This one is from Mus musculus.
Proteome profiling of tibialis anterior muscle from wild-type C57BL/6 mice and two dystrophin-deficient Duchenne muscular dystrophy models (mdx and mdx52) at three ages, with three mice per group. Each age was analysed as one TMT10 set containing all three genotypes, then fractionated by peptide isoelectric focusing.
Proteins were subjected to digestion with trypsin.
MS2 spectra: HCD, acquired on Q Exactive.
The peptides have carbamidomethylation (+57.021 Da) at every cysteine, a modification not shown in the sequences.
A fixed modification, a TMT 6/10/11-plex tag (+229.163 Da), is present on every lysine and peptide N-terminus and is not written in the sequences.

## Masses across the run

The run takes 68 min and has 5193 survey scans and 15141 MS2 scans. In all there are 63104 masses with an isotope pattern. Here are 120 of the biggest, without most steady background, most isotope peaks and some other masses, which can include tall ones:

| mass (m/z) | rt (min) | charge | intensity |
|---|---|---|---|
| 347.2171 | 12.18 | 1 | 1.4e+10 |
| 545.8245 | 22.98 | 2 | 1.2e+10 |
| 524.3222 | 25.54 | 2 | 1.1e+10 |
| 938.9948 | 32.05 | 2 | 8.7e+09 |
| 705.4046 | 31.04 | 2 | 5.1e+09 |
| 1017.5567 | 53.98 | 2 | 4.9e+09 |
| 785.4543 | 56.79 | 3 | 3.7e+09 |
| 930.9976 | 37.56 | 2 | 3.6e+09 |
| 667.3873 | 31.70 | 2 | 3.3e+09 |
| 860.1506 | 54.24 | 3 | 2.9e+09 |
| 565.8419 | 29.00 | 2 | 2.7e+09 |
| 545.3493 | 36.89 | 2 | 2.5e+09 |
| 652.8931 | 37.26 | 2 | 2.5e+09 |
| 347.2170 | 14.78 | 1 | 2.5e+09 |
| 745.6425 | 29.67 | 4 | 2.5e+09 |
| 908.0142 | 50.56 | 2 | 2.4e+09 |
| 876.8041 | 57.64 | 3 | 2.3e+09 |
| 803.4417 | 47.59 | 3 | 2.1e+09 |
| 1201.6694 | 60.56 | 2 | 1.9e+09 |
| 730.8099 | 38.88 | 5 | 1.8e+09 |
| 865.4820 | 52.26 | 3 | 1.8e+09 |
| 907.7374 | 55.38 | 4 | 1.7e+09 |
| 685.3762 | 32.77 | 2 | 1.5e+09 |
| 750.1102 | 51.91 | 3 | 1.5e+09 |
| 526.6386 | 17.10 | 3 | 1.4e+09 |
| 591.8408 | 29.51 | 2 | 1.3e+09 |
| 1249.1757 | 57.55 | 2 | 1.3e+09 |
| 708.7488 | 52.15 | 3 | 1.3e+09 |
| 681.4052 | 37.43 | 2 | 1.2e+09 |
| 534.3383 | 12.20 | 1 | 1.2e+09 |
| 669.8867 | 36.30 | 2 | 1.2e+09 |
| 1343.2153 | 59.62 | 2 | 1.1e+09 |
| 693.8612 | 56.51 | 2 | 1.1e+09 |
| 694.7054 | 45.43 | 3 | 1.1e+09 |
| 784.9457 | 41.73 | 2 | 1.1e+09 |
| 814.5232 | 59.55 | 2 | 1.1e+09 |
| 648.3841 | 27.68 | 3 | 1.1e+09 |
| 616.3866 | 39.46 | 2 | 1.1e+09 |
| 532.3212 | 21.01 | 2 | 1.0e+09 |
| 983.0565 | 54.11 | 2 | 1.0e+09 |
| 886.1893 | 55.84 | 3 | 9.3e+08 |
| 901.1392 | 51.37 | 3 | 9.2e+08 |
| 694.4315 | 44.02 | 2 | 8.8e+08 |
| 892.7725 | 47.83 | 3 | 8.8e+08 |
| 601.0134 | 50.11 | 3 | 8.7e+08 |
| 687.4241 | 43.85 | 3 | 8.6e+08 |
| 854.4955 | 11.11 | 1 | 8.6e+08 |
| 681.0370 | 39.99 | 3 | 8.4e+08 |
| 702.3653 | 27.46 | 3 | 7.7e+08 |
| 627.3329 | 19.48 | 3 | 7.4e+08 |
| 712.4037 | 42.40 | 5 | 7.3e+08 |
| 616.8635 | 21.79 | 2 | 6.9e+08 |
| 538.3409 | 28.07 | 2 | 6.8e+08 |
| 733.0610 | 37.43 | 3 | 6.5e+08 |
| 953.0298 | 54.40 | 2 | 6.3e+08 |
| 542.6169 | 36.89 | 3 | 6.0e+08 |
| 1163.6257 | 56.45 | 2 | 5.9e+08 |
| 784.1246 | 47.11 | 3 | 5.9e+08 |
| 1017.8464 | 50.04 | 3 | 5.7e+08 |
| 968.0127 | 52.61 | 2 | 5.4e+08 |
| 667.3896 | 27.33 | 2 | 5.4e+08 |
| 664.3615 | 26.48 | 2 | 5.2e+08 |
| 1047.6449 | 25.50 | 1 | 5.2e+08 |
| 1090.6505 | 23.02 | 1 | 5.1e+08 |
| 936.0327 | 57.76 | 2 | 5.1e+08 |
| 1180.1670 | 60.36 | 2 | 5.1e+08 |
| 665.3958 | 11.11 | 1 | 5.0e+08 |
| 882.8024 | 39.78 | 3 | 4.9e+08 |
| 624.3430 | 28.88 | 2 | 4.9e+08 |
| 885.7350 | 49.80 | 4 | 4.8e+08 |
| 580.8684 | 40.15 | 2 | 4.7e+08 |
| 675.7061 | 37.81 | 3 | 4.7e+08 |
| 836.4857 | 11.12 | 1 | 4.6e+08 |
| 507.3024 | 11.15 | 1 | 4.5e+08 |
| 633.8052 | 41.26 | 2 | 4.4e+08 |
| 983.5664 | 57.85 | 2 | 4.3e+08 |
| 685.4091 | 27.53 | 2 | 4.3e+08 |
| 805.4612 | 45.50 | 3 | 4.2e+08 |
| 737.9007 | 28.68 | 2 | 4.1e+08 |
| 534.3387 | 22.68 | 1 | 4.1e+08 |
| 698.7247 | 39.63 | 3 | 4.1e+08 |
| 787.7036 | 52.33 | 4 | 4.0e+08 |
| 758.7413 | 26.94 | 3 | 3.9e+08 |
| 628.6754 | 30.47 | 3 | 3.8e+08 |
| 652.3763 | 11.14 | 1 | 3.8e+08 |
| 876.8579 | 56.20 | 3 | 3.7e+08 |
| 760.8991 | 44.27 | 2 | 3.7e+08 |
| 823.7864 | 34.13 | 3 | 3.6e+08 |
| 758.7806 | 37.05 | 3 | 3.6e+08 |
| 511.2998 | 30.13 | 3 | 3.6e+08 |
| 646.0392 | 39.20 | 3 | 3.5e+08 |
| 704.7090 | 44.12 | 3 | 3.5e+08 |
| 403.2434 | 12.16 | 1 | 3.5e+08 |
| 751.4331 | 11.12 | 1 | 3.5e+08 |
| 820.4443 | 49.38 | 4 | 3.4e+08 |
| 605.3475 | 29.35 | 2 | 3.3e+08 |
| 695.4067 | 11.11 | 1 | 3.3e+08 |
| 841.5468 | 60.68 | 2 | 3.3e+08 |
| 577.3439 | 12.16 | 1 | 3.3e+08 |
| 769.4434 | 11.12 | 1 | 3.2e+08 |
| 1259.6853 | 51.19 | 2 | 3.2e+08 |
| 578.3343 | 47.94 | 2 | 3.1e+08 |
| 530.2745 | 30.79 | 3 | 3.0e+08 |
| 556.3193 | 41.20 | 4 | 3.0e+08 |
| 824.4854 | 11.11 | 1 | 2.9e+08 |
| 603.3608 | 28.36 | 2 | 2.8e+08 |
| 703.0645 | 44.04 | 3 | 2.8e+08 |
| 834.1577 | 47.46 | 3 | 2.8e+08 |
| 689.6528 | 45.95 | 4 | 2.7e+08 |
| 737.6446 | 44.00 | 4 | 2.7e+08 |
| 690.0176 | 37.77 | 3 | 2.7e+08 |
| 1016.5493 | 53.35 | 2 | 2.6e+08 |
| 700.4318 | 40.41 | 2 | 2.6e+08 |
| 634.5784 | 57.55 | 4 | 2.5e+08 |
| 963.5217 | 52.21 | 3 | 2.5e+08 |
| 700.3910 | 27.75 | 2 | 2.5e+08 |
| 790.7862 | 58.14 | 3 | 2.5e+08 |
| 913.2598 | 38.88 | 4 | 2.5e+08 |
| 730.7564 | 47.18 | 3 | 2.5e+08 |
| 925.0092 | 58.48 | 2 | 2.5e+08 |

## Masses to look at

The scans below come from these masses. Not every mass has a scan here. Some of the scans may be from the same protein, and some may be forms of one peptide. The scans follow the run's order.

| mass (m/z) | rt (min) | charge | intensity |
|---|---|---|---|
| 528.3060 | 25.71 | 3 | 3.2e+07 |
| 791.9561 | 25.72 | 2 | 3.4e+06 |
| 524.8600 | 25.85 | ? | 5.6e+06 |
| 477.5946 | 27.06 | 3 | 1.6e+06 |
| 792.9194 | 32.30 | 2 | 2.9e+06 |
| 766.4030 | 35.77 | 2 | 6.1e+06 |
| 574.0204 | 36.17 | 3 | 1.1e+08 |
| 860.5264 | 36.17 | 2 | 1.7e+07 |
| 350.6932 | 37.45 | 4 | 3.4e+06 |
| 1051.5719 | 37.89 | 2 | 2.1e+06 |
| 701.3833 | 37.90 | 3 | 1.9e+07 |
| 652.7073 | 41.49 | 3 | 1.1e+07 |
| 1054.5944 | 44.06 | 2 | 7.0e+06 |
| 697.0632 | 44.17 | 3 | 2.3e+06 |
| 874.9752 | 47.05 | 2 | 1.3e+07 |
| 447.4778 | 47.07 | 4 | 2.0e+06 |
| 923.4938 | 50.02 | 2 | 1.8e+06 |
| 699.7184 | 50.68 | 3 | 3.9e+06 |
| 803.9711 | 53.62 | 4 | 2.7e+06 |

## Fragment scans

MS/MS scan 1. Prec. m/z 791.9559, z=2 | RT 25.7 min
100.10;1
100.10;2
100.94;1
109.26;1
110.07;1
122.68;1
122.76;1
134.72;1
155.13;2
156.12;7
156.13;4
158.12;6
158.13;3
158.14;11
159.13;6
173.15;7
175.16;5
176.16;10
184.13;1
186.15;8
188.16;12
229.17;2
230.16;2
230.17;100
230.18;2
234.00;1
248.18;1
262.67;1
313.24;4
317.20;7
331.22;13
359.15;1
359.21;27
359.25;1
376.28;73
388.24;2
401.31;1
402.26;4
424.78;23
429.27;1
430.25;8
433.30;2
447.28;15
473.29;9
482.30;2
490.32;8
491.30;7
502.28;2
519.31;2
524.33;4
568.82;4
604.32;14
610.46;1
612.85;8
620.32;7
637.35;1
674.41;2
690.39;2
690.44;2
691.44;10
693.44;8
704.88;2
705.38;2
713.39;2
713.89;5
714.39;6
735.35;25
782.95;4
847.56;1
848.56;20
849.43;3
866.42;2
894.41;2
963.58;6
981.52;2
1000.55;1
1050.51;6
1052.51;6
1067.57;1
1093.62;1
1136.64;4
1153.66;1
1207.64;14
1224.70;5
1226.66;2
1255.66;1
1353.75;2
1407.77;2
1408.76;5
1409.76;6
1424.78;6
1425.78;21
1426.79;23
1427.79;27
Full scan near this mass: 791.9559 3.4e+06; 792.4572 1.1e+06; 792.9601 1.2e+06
Peptide matches:
1. EAW[Trp->Kynurenin]DKDK | good
From: Nebulin (Neb, A0A571BF58)
Peak labels: tag ion at 230.17 | a1 at 331.22 | b1 at 359.21 | y1-NH3 at 359.25 | y1 at 376.28 | a2 at 402.26 | b2 at 430.25 | y2-H2O at 473.29 | y4 2+ at 482.30 | y2 at 491.30 | y5-NH3 2+ at 568.82 | b6 2+ at 604.32 | y6 2+ at 612.85 | b3 at 620.32 | b4 at 735.35 | parent-H2O 2+ at 782.95 | y3 at 848.56 | y4 at 963.58 | y5-NH3 at 1136.64 | y5 at 1153.66 | b6 at 1207.64 | y6 at 1224.70

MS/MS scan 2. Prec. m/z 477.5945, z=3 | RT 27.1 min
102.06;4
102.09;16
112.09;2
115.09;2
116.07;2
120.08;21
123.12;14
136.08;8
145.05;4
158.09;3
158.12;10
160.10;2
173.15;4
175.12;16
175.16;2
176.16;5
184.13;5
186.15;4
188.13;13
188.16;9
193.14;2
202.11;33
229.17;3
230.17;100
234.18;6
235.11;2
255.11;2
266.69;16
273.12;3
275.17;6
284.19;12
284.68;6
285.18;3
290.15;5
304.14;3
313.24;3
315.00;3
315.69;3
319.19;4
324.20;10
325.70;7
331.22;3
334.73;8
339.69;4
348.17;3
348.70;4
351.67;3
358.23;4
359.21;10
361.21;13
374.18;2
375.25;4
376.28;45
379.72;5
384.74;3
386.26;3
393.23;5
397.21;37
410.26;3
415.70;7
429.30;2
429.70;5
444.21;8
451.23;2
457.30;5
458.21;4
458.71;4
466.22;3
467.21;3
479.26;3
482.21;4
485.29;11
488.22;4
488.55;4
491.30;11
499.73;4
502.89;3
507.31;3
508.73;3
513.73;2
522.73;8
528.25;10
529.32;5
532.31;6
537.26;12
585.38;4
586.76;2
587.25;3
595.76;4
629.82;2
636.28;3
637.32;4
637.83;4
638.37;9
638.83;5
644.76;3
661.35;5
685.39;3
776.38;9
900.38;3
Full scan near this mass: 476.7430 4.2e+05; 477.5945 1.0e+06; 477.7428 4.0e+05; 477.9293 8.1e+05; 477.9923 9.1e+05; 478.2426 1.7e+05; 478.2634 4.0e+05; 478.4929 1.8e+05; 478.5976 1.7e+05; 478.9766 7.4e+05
Peptide matches:
1. YREN[Deamidated]FDK | firm
From: Nebulin (Neb, A0A571BF58)
Peak labels: imm(E) at 102.06 | imm(R-NH3) at 112.09 | imm(F) at 120.08 | imm(Y) at 136.08 | tag ion at 230.17 | b2 2+ at 275.17 | b3 2+ at 339.69 | y1 at 376.28 | b1 at 393.23 | b4 2+ at 397.21 | y2 at 491.30 | b6 2+ at 528.25 | b2-NH3 at 532.31 | y3 at 638.37 | b3-NH3 at 661.35 | b4-NH3 at 776.38

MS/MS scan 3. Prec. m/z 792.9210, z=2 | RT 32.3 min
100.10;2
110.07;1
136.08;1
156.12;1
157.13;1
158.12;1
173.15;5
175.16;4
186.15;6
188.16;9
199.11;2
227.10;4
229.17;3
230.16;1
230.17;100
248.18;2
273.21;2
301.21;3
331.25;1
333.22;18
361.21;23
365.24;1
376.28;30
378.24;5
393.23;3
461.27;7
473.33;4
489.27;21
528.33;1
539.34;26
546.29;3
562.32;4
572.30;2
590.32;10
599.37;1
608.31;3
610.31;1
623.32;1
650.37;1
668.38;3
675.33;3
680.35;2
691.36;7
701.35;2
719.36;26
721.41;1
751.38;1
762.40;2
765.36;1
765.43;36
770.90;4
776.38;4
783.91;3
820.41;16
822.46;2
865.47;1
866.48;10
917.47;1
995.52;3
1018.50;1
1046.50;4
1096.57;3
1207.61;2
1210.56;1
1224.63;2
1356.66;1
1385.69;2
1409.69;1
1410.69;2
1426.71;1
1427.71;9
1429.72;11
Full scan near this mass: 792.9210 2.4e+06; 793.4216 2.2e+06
Peptide matches:
1. MQTETPEYK | firm
From: Nebulin (Neb, A0A571BF58)
Peak labels: imm(Y) at 136.08 | internal TP at 199.11 | internal PE at 227.10 | tag ion at 230.17 | a1 at 333.22 | b1 at 361.21 | y1 at 376.28 | a2 at 461.27 | b2 at 489.27 | y2 at 539.34 | a3 at 562.32 | b3-H2O at 572.30 | b3 at 590.32 | y3-H2O at 650.37 | y3 at 668.38 | a4 at 691.36 | b4-H2O at 701.35 | b4 at 719.36 | y4 at 765.43 | parent-H2O 2+ at 783.91 | b5 at 820.41 | y5 at 866.48 | y6 at 995.52 | a7 at 1018.50 | b7 at 1046.50 | y7 at 1096.57 | y8-NH3 at 1207.61 | y8 at 1224.63

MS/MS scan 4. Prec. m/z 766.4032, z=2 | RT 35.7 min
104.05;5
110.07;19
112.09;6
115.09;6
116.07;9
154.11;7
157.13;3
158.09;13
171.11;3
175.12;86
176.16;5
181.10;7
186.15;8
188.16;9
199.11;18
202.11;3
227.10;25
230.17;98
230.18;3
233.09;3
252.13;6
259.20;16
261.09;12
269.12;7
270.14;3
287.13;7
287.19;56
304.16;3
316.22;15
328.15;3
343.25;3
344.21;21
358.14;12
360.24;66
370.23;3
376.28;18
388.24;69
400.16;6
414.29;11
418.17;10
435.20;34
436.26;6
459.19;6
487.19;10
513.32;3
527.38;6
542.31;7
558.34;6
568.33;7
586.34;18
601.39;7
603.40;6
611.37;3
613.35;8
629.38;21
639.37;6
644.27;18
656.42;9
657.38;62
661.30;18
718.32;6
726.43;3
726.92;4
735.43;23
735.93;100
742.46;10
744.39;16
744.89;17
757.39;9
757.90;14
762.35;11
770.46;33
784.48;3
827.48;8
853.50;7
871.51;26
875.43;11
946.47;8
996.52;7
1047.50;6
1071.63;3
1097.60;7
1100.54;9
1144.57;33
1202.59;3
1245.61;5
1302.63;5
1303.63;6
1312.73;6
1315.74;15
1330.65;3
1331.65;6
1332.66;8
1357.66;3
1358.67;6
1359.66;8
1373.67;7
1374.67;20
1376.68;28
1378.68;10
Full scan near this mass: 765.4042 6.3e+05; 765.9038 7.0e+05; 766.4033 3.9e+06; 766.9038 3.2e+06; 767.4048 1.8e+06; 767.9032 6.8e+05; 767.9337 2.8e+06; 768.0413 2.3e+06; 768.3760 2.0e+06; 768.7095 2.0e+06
Peptide matches:
1. GTPTAITPEMER | firm
From: Nebulin (Neb, A0A571BF58)
Peak labels: imm(M) at 104.05 | imm(R-NH3) at 112.09 | y1-NH3 at 158.09 | internal TP-CO at 171.11 | y1 at 175.12 | internal TP-H2O at 181.10 | internal TP at 199.11 | internal PE at 227.10 | tag ion at 230.17 | internal EM-CO at 233.09 | internal PTA-H2O at 252.13 | a1 at 259.20 | internal EM at 261.09 | internal PTA at 270.14 | y2-NH3 at 287.13 | b1 at 287.19 | y2 at 304.16 | internal TPE at 328.15 | internal PEM at 358.14 | a2 at 360.24 | b2-H2O at 370.23 | b2 at 388.24 | y3-NH3 at 418.17 | y3 at 435.20 | internal TPEM at 459.19 | internal PEME at 487.19 | a4 at 558.34 | b4-H2O at 568.33 | b4 at 586.34 | a5 at 629.38 | b5-H2O at 639.37 | y5-NH3 at 644.27 | b5 at 657.38 | y5 at 661.30 | a6 at 742.46 | parent-H2O 2+ at 757.39 | parent-NH3 2+ at 757.90 | y6 at 762.35 | b6 at 770.46 | b7-H2O at 853.50 | b7 at 871.51 | y7 at 875.43 | y8 at 946.47 | b9 at 1097.60 | y10 at 1144.57 | y11 at 1245.61

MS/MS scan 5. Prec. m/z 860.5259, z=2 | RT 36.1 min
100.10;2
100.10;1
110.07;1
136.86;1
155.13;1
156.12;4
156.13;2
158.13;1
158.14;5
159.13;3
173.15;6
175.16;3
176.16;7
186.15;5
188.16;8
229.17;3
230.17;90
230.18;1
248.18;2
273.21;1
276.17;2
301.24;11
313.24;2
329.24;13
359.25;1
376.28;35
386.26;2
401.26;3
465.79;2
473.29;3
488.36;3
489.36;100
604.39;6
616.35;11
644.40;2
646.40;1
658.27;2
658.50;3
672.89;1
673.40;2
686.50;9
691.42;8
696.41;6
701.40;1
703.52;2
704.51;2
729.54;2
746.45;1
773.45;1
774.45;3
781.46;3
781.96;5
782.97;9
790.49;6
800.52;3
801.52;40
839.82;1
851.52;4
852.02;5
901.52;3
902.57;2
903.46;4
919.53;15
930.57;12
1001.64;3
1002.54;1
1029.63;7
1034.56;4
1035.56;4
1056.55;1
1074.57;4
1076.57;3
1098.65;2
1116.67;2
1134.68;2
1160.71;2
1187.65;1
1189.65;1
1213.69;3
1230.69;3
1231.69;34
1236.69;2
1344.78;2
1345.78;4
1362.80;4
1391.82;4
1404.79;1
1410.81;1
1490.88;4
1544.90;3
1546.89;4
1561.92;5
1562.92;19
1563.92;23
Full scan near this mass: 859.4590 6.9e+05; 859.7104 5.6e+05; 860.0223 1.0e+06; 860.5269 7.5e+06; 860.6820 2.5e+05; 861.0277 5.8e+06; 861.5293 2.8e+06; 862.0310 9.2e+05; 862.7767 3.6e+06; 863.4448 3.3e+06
Peptide matches:
1. VKDEVSDLK | firm
From: Nebulin (Neb, A0A571BF58)
Peak labels: tag ion at 230.17 | a1 at 301.24 | b1 at 329.24 | y1-NH3 at 359.25 | y1 at 376.28 | b4 2+ at 465.79 | internal KD at 473.29 | y2 at 489.36 | y3 at 604.39 | b7 2+ at 616.35 | a2 at 658.50 | b8 2+ at 672.89 | y4-H2O at 673.40 | b2 at 686.50 | y4 at 691.42 | y8 2+ at 696.41 | internal KDEV at 701.40 | y5 at 790.49 | b3 at 801.52 | parent-H2O 2+ at 851.52 | parent-H2O 2+ isotope at 852.02 | y6-H2O at 901.52 | a4 at 902.57 | y6 at 919.53 | b4 at 930.57 | a5 at 1001.64 | b5 at 1029.63 | y7 at 1034.56 | y7 isotope at 1035.56 | b6-H2O at 1098.65 | b6 at 1116.67 | b7-H2O at 1213.69 | b7 at 1231.69 | b8 at 1344.78 | b8 isotope at 1345.78 | y8 at 1391.82

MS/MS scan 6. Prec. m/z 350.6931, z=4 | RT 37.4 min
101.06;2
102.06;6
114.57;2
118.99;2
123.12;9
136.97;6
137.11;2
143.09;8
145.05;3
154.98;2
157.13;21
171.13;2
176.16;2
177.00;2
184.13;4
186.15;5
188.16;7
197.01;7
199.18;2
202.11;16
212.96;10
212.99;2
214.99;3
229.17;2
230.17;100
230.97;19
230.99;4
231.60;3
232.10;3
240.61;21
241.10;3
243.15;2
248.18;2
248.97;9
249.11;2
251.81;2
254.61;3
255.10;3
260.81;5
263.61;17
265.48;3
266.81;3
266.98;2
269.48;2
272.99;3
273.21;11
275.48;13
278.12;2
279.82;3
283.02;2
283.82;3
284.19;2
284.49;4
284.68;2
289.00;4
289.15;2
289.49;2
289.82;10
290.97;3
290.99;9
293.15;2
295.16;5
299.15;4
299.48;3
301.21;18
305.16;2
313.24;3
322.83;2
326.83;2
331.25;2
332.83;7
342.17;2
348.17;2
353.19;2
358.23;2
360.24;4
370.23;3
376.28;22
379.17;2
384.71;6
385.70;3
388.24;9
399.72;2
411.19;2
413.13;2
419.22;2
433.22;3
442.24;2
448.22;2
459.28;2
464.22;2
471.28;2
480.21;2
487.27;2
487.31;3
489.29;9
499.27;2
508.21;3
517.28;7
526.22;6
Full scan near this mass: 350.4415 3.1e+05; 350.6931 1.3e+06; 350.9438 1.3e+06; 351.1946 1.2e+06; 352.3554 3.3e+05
Peptide matches:
1. ASEILNEK + a calcium ion in place of two protons (+37.947 Da) (site open) | tentative
From: Nebulin (Neb, A0A571BF58), if the peptide is right
Peak labels: imm(E) at 102.06 | tag ion at 230.17 | a1 at 273.21 | b1 at 301.21 | a2 at 360.24 | b2-H2O at 370.23 | y1 at 376.28 | y4 2+ at 385.70 | b2 at 388.24 | y5 2+ at 442.24 | a3 at 489.29 | b3-H2O at 499.27 | b3 at 517.28

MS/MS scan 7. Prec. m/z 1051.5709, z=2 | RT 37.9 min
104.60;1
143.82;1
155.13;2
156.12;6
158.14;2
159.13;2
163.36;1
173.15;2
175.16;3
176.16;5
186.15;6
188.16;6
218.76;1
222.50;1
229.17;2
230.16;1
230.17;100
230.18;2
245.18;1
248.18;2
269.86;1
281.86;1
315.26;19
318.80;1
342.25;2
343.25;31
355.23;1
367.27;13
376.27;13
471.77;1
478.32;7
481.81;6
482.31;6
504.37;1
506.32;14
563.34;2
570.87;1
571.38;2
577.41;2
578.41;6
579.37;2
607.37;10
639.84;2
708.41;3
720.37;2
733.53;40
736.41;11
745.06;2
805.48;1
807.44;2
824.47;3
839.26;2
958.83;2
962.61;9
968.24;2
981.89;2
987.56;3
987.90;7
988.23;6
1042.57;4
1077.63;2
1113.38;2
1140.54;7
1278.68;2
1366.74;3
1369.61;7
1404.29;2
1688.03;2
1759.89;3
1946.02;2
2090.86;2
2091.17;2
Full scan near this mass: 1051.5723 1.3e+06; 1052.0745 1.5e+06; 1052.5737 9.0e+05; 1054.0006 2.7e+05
Peptide matches:
1. LYTEAW[Dioxidation]DNDKK | good
From: Nebulin (Neb, A0A571BF58)
Peak labels: tag ion at 230.17 | a1 at 315.26 | b1 at 343.25 | y1 at 376.27 | a2 at 478.32 | b2 at 506.32 | a3 at 579.37 | b3 at 607.37 | y6-NH3 2+ at 639.84 | a4 at 708.41 | y2 at 733.53 | b4 at 736.41 | b5 at 807.44 | y4 at 962.61 | parent-H2O 2+ at 1042.57 | y5 at 1077.63 | b7 at 1140.54 | y6-NH3 at 1278.68 | y7 at 1366.74 | b9 at 1369.61 | y10 at 1759.89

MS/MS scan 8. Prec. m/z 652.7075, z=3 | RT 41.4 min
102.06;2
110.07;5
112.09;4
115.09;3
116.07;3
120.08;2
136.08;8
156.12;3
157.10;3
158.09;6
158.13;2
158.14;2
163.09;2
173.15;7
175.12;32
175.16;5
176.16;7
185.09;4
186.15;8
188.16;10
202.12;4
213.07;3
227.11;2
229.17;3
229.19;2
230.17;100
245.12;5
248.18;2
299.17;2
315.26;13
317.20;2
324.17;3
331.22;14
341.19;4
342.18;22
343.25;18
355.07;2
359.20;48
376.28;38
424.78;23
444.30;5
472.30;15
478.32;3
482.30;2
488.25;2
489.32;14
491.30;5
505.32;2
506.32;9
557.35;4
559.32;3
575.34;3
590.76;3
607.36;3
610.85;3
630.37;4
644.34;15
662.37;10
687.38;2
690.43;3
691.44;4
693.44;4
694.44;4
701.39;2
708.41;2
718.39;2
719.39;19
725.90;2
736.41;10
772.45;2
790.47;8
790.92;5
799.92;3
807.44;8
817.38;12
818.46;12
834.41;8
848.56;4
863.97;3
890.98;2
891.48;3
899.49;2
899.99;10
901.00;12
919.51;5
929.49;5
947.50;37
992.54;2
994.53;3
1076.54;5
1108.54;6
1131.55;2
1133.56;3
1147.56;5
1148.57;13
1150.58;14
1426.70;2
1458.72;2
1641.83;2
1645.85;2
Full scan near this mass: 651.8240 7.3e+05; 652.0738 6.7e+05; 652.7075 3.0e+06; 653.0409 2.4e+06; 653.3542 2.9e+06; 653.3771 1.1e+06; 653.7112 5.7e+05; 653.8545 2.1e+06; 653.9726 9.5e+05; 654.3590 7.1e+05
Compared with scan 1, the neutral mass is about 373.20 Da heavier. Shared peaks include that scan's y1, y2, y3 and y4 2+. Moved by the same mass, divided by the ion's charge: that scan's b4 to 1108.54 (b7 here), b6 2+ to 790.92 (b9 2+ here).
Peptide matches:
1. LYTEAWDKDK | firm
From: Nebulin (Neb, A0A571BF58)
Peak labels: imm(E) at 102.06 | imm(Y) at 136.08 | tag ion at 230.17 | a1 at 315.26 | b1 at 343.25 | y1 at 376.28 | y3 2+ at 424.78 | a2 at 478.32 | y4 2+ at 482.30 | y2 at 491.30 | b2 at 506.32 | y5 2+ at 575.34 | b3 at 607.36 | y6 2+ at 610.85 | a4 at 708.41 | b4-H2O at 718.39 | y8 2+ at 725.90 | b4 at 736.41 | b9 2+ at 790.92 | b5 at 807.44 | y3 at 848.56 | b7 at 1108.54

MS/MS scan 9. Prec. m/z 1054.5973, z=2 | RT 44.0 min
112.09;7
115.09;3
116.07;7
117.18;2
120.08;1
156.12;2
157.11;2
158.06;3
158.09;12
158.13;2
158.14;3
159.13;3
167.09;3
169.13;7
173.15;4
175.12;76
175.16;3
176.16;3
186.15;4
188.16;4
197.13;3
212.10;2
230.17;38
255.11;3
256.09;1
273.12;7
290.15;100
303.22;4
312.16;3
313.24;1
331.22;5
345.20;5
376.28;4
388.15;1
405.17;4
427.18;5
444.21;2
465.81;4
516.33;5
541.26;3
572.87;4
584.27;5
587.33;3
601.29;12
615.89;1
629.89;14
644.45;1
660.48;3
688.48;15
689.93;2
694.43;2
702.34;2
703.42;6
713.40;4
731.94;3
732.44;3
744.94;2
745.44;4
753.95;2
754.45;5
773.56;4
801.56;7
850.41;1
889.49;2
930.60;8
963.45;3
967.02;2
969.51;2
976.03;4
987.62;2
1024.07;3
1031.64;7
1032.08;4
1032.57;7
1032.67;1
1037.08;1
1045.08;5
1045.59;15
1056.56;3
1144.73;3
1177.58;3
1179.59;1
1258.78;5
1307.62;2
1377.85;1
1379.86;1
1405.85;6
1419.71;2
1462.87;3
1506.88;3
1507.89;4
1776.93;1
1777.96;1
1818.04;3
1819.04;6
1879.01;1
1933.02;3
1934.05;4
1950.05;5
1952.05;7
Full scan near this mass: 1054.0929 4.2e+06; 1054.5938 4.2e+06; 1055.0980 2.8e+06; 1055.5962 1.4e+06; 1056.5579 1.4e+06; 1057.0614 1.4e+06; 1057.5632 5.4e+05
Peptide matches:
1. TKIETLNFTPVDDR with an M+1 precursor | firm
From: Nebulin (Neb, A0A571BF58)
Peak labels: imm(R-NH3) at 112.09 | imm(F) at 120.08 | y1-H2O at 157.11 | y1-NH3 at 158.09 | internal PV-CO at 169.13 | y1 at 175.12 | internal PV at 197.13 | tag ion at 230.17 | y2-NH3 at 273.12 | y2 at 290.15 | a1 at 303.22 | internal PVD at 312.16 | b1 at 331.22 | y3-NH3 at 388.15 | y3 at 405.17 | internal PVDD at 427.18 | y5-NH3 at 584.27 | y5 at 601.29 | b7 2+ at 629.89 | a2 at 660.48 | b2 at 688.48 | b8-H2O 2+ at 694.43 | y6 at 702.34 | b8 2+ at 703.42 | b9-H2O 2+ at 744.94 | b9-NH3 2+ at 745.44 | b9 2+ at 753.95 | b9 2+ isotope at 754.45 | a3 at 773.56 | b3 at 801.56 | b4 at 930.60 | y8 at 963.45 | b5 at 1031.64 | parent-H2O 2+ at 1045.08 | parent-H2O 2+ isotope at 1045.59 | b6 at 1144.73 | y10 at 1177.58 | b7 at 1258.78 | a8 at 1377.85 | b8 at 1405.85 | y12 at 1419.71 | b9 at 1506.88 | b9 isotope at 1507.89 | b12 at 1818.04 | b12 isotope at 1819.04

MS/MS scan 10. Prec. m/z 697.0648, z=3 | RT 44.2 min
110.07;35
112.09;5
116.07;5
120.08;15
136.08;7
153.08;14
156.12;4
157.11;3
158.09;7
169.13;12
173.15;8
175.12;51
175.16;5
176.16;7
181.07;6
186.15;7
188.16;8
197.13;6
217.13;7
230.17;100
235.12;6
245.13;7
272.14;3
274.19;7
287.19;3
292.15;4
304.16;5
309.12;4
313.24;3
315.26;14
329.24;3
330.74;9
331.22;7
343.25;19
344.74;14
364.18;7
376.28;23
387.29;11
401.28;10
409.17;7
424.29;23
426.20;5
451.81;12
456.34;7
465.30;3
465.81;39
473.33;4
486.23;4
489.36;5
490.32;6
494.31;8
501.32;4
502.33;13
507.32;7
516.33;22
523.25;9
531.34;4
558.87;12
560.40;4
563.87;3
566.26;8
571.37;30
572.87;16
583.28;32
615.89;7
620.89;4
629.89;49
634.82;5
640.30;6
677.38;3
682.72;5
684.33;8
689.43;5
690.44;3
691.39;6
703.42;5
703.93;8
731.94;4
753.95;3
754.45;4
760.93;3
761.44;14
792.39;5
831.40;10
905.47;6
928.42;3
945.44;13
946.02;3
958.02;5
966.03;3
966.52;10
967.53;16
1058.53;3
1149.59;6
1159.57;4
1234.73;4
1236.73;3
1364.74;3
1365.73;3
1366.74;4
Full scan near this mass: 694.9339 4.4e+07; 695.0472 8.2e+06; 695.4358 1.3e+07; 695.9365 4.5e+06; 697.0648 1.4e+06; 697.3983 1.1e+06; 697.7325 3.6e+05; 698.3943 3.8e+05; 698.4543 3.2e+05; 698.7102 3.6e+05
Peptide matches:
1. TKIETLNFTPVD[Dehydrated]DR | tentative
2. TKIETLNFTPVDD[Dehydrated]R | tentative
Same sequence; the site is what is uncertain.
From: Nebulin (Neb, A0A571BF58)
Peak labels for the first candidate: imm(R-NH3) at 112.09 | imm(F) at 120.08 | y1-H2O at 157.11 | y1-NH3 at 158.09 | y1 at 175.12 | tag ion at 230.17 | y2-H2O at 272.14 | y5 2+ at 292.15 | b1 at 331.22 | b2 2+ at 344.74 | b3 2+ at 401.28 | internal PVD[Dehydrated]D at 409.17 | b4 2+ at 465.81 | y4 at 486.23 | b5-H2O 2+ at 507.32 | b5 2+ at 516.33 | b6-H2O 2+ at 563.87 | y5-NH3 at 566.26 | b6 2+ at 572.87 | y5 at 583.28 | b7-H2O 2+ at 620.89 | b7 2+ at 629.89 | y6 at 684.33 | parent-NH3 3+ at 691.39 | b8 2+ at 703.42 | b8 2+ isotope at 703.93 | b9 2+ at 753.95 | b9 2+ isotope at 754.45 | y7 at 831.40 | y8-NH3 at 928.42 | y8 at 945.44 | y9 at 1058.53 | y10 at 1159.57

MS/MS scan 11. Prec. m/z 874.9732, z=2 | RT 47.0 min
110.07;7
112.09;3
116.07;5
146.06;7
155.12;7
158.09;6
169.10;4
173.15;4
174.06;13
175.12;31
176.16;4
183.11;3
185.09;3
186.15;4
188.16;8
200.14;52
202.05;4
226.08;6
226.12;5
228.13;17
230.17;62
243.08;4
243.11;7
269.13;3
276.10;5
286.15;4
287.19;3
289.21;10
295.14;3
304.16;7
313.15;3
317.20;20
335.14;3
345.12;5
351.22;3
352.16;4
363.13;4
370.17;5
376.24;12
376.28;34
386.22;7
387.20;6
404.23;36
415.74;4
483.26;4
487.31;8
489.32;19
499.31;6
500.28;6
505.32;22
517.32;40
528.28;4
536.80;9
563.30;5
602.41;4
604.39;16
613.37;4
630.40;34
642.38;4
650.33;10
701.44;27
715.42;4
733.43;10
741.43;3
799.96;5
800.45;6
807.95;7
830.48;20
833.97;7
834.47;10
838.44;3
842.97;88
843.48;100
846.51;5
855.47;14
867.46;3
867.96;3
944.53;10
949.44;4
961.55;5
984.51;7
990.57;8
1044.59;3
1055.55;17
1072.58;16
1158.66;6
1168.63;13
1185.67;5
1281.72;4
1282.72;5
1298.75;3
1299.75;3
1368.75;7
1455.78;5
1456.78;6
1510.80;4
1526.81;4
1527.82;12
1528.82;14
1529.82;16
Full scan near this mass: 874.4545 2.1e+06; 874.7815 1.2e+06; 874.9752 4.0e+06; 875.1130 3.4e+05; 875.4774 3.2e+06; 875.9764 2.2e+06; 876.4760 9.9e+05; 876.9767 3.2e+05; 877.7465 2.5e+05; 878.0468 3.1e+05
Peptide matches:
1. SSLLAENQILM[Oxidation]ER | firm
From: Protein Hook homolog 3 (Hook3, Q8BUK6)
Peak labels: imm(R-NH3) at 112.09 | y1-NH3 at 158.09 | y1 at 175.12 | tag ion at 230.17 | y2-H2O at 286.15 | a1 at 289.21 | y2 at 304.16 | b1 at 317.20 | a2 at 376.24 | b2-H2O at 386.22 | y3-CH4SO at 387.20 | b2 at 404.23 | a3 at 489.32 | b3-H2O at 499.31 | y4-CH4SO at 500.28 | b3 at 517.32 | a4 at 602.41 | y5-CH4SO at 613.37 | b4 at 630.40 | b5 at 701.44 | y6-CH4SO at 741.43 | b6 at 830.48 | parent-CH4SO 2+ at 842.97 | parent-CH4SO 2+ isotope at 843.48 | y7-CH4SO at 855.47 | b7 at 944.53 | y8-CH4SO at 984.51 | a8 at 1044.59 | b8-NH3 at 1055.55 | b8 at 1072.58 | b9-NH3 at 1168.63 | b9 at 1185.67 | b10-NH3 at 1281.72 | b10-NH3 isotope at 1282.72 | b10 at 1298.75 | b10 isotope at 1299.75 | y12-CH4SO at 1368.75

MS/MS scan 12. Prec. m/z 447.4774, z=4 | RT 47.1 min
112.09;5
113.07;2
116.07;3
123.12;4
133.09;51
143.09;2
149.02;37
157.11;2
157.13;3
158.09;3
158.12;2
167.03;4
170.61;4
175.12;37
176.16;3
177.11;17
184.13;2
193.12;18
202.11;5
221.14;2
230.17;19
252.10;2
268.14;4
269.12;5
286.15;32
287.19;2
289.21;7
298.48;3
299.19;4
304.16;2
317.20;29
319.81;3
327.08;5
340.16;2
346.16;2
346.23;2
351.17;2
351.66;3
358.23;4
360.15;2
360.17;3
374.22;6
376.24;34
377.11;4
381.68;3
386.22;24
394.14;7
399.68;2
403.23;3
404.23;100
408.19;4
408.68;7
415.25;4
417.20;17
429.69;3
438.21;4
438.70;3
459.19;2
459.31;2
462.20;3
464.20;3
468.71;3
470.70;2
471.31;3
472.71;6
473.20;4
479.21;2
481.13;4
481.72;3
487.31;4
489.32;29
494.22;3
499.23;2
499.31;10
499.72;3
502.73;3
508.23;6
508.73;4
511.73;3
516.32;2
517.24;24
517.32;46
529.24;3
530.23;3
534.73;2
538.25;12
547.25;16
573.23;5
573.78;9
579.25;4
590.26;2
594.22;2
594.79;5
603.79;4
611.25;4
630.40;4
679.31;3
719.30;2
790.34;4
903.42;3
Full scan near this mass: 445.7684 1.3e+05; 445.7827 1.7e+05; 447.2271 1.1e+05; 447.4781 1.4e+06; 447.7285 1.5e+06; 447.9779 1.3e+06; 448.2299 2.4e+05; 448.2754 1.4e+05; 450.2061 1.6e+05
Relative to scan 11, this peptide measures about 37.95 Da heavier. Recurring here: that scan's b1, b2, b3, b4 and y1.
Peptide matches:
1. SSLLAENQILM[Oxidation]ER with a calcium ion in place of two protons (+37.947 Da); the site is not settled | good
From: Protein Hook homolog 3 (Hook3, Q8BUK6)
Peak labels: imm(R-NH3) at 112.09 | y1-H2O at 157.11 | y1-NH3 at 158.09 | y1 at 175.12 | tag ion at 230.17 | a1 at 289.21 | b1 at 317.20 | a2 at 376.24 | b2-H2O at 386.22 | b2 at 404.23 | y7-NH3 2+ at 470.70 | y7 2+ at 479.21 | a3 at 489.32 | b3-H2O at 499.31 | b3 at 517.32 | y8-H2O 2+ at 534.73 | y9-CH4SO 2+ at 547.25 | y9 2+ at 579.25 | b4 at 630.40

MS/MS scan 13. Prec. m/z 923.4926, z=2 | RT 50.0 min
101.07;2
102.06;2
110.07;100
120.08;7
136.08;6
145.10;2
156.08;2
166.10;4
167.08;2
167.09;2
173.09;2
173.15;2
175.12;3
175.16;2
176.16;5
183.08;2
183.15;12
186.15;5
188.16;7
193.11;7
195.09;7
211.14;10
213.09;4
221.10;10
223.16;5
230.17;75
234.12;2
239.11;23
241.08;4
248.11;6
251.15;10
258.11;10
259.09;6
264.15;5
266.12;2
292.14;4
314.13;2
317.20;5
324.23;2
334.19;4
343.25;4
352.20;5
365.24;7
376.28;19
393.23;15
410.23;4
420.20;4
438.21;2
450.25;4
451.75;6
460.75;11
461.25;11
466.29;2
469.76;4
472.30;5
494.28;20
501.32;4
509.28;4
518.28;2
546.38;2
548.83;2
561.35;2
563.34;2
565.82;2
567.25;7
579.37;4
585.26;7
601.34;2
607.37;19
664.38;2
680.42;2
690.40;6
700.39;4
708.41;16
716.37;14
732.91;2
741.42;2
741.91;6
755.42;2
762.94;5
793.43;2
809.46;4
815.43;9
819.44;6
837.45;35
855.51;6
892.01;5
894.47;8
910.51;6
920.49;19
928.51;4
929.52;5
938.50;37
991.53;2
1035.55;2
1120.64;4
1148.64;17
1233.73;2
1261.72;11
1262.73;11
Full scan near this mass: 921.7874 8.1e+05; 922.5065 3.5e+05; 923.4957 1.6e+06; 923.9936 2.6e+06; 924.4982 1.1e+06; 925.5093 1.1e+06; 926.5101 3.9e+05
Peptide matches:
1. YTLTETPLLHTAQE | firm
From: Nebulin (Neb, A0A571BF58)
Peak labels: imm(Q) at 101.07 | imm(E) at 102.06 | imm(H) at 110.07 | imm(Y) at 136.08 | internal TA-CO at 145.10 | internal TA at 173.09 | internal PL-CO at 183.15 | internal PL at 211.14 | internal HT-H2O at 221.10 | internal LH-CO at 223.16 | tag ion at 230.17 | internal HT at 239.11 | internal LH at 251.15 | y2-H2O at 258.11 | y2-NH3 at 259.09 | internal PLL at 324.23 | internal LHT-H2O at 334.19 | internal LHT at 352.20 | a1 at 365.24 | b1 at 393.23 | internal HTAQ at 438.21 | a2 at 466.29 | b2 at 494.28 | y5-H2O at 567.25 | a3 at 579.37 | y5 at 585.26 | b3 at 607.37 | a4 at 680.42 | b4-H2O at 690.40 | b4 at 708.41 | b11-H2O 2+ at 741.42 | a5 at 809.46 | b5-H2O at 819.44 | b5 at 837.45 | a6 at 910.51 | b6-H2O at 920.49 | b6 at 938.50 | y9-H2O at 991.53 | b7 at 1035.55 | a8 at 1120.64 | b8 at 1148.64 | a9 at 1233.73 | b9 at 1261.72 | b9 isotope at 1262.73

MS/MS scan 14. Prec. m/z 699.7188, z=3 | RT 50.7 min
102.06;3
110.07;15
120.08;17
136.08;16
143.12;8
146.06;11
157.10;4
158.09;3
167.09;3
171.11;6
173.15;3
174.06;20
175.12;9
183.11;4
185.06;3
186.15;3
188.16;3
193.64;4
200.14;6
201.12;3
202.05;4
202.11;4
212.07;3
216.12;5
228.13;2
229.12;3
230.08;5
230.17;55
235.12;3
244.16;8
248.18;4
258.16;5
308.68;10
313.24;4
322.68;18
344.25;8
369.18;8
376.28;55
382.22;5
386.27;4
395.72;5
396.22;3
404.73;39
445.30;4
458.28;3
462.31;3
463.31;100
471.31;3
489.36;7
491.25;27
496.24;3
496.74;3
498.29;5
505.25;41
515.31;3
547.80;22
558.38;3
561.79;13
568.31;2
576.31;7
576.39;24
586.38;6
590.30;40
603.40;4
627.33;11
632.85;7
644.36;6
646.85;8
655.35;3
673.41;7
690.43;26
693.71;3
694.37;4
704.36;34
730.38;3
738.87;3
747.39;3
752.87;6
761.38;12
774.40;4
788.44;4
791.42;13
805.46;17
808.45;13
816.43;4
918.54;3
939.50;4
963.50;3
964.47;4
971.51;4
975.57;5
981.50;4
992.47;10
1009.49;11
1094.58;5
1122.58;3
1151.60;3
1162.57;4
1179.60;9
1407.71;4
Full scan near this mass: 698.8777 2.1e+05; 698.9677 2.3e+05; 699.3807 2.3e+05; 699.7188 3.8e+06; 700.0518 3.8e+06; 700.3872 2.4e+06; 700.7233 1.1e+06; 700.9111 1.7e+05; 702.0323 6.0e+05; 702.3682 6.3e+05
Peptide matches:
1. REEFW[Dioxidation]LGLDNLSK | good
From: Tenascin (Tnc, Q80YX1)
Peak labels: imm(E) at 102.06 | imm(F) at 120.08 | internal LG-CO at 143.12 | internal LG at 171.11 | internal LS-H2O at 183.11 | b1 2+ at 193.64 | internal NL-CO at 200.14 | internal LS at 201.12 | internal NL at 228.13 | internal LD at 229.12 | internal DN at 230.08 | tag ion at 230.17 | b2 2+ at 258.16 | b3 2+ at 322.68 | y1 at 376.28 | b1 at 386.27 | b4 2+ at 396.22 | y2-H2O at 445.30 | y2 at 463.31 | b5-H2O 2+ at 496.24 | b5-NH3 2+ at 496.74 | b2-NH3 at 498.29 | b5 2+ at 505.25 | b2 at 515.31 | y3-H2O at 558.38 | b6 2+ at 561.79 | y3 at 576.39 | b7 2+ at 590.30 | b3-NH3 at 627.33 | b3 at 644.36 | b8 2+ at 646.85 | y4-NH3 at 673.41 | y4 at 690.43 | parent-H2O 3+ at 693.71 | b9 2+ at 704.36 | b10-NH3 2+ at 752.87 | b10 2+ at 761.38 | b4-NH3 at 774.40 | y5-NH3 at 788.44 | b4 at 791.42 | y5 at 805.46 | y6 at 918.54 | y7 at 975.57 | a5 at 981.50 | b5-NH3 at 992.47 | b5 at 1009.49 | a6 at 1094.58 | b6 at 1122.58 | a7 at 1151.60 | b7-NH3 at 1162.57 | b7 at 1179.60 | b9 at 1407.71

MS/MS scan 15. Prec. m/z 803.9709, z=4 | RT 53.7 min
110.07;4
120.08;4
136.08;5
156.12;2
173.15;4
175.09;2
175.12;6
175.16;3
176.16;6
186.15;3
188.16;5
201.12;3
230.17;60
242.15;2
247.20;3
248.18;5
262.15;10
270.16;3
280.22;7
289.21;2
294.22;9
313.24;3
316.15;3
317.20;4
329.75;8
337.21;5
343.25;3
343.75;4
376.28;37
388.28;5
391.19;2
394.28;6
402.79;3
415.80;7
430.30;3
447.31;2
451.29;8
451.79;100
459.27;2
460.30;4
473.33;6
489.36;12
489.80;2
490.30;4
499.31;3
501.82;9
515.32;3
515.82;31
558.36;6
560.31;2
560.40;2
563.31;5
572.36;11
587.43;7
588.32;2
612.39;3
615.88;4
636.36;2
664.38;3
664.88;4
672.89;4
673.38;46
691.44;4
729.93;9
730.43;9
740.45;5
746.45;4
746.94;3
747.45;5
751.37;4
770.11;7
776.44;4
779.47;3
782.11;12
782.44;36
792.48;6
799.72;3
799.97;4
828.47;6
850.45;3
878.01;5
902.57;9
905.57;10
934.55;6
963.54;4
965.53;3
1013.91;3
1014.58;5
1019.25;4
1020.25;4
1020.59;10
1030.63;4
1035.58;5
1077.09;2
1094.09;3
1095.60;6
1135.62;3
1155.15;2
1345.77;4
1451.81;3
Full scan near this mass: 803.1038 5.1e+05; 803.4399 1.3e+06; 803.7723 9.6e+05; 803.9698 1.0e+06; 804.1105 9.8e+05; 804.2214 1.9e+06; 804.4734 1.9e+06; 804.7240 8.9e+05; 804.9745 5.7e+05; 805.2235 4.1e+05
Peptide matches:
1. KVTDQISDIVYKDDLTW[Oxidation]LK | good
From: Nebulin (Neb, A0A571BF58)
Peak labels: imm(Y) at 136.08 | internal VT at 201.12 | tag ion at 230.17 | internal QI at 242.15 | b1 2+ at 294.22 | internal VTD at 316.15 | b2 2+ at 343.75 | y1 at 376.28 | b3 2+ at 394.28 | b4 2+ at 451.79 | y2 at 489.36 | b5 2+ at 515.82 | b6 2+ at 572.36 | b1 at 587.43 | internal KDD at 588.32 | b7 2+ at 615.88 | internal YKD at 636.36 | b8-H2O 2+ at 664.38 | b8-NH3 2+ at 664.88 | b8 2+ at 673.38 | y3 at 691.44 | b9 2+ at 729.93 | b9 2+ isotope at 730.43 | y8 2+ at 746.94 | b14 3+ at 770.11 | b10 2+ at 779.47 | y4 at 792.48 | parent-NH3 4+ at 799.72 | parent-NH3 4+ isotope at 799.97 | y9 2+ at 828.47 | y10 2+ at 878.01 | b4 at 902.57 | y5 at 905.57 | y11 2+ at 934.55 | y6 at 1020.59 | b5 at 1030.63 | y13 2+ at 1035.58 | y7 at 1135.62 | b8 at 1345.77

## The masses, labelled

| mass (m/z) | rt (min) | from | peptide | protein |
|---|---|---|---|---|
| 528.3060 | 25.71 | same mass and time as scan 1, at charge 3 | EAW[Trp->Kynurenin]DKDK | Neb |
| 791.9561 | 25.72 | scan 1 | EAW[Trp->Kynurenin]DKDK | Neb |
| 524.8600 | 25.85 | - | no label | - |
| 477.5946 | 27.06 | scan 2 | YREN[Deamidated]FDK | Neb |
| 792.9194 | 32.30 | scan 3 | MQTETPEYK | Neb |
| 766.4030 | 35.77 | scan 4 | GTPTAITPEMER | Neb |
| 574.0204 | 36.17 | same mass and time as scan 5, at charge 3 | VKDEVSDLK | Neb |
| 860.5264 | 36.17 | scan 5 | VKDEVSDLK | Neb |
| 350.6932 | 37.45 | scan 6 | ASEILNEK plus a calcium ion in place of two protons (+37.947 Da), site not determined (uncertain) | Neb, if the peptide is right |
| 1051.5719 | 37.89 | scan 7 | LYTEAW[Dioxidation]DNDKK | Neb |
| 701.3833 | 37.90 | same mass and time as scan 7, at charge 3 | LYTEAW[Dioxidation]DNDKK | Neb |
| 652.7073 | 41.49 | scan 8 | LYTEAWDKDK | Neb |
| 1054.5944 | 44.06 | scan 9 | TKIETLNFTPVDDR with an M+1 precursor | Neb |
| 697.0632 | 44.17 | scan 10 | TKIETLNFTPVD[Dehydrated]DR (site uncertain) | Neb |
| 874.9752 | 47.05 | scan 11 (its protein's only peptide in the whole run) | SSLLAENQILM[Oxidation]ER | Hook3 (rests on one peptide) |
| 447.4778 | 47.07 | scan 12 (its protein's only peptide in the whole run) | SSLLAENQILM[Oxidation]ER with a calcium ion in place of two protons (+37.947 Da) (unlocalised) | Hook3 (rests on one peptide) |
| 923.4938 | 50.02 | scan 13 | YTLTETPLLHTAQE | Neb |
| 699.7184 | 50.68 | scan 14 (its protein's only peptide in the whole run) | REEFW[Dioxidation]LGLDNLSK | Tnc (rests on one peptide) |
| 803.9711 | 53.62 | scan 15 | KVTDQISDIVYKDDLTW[Oxidation]LK | Neb |

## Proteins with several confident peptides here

- Scans 1, 2, 3, 4, 5, 7, 8, 9, 10, 13 and 15: 10 peptides of Nebulin (Neb, A0A571BF58). These scans cover residues 321-329, 2477-2483, 2960-2969, 3689-3699, 4873-4886, 4915-4928, 5558-5576, 6262-6270, 6554-6560 and 7013-7024 of its 7523 residues. Scan 6 may belong here too.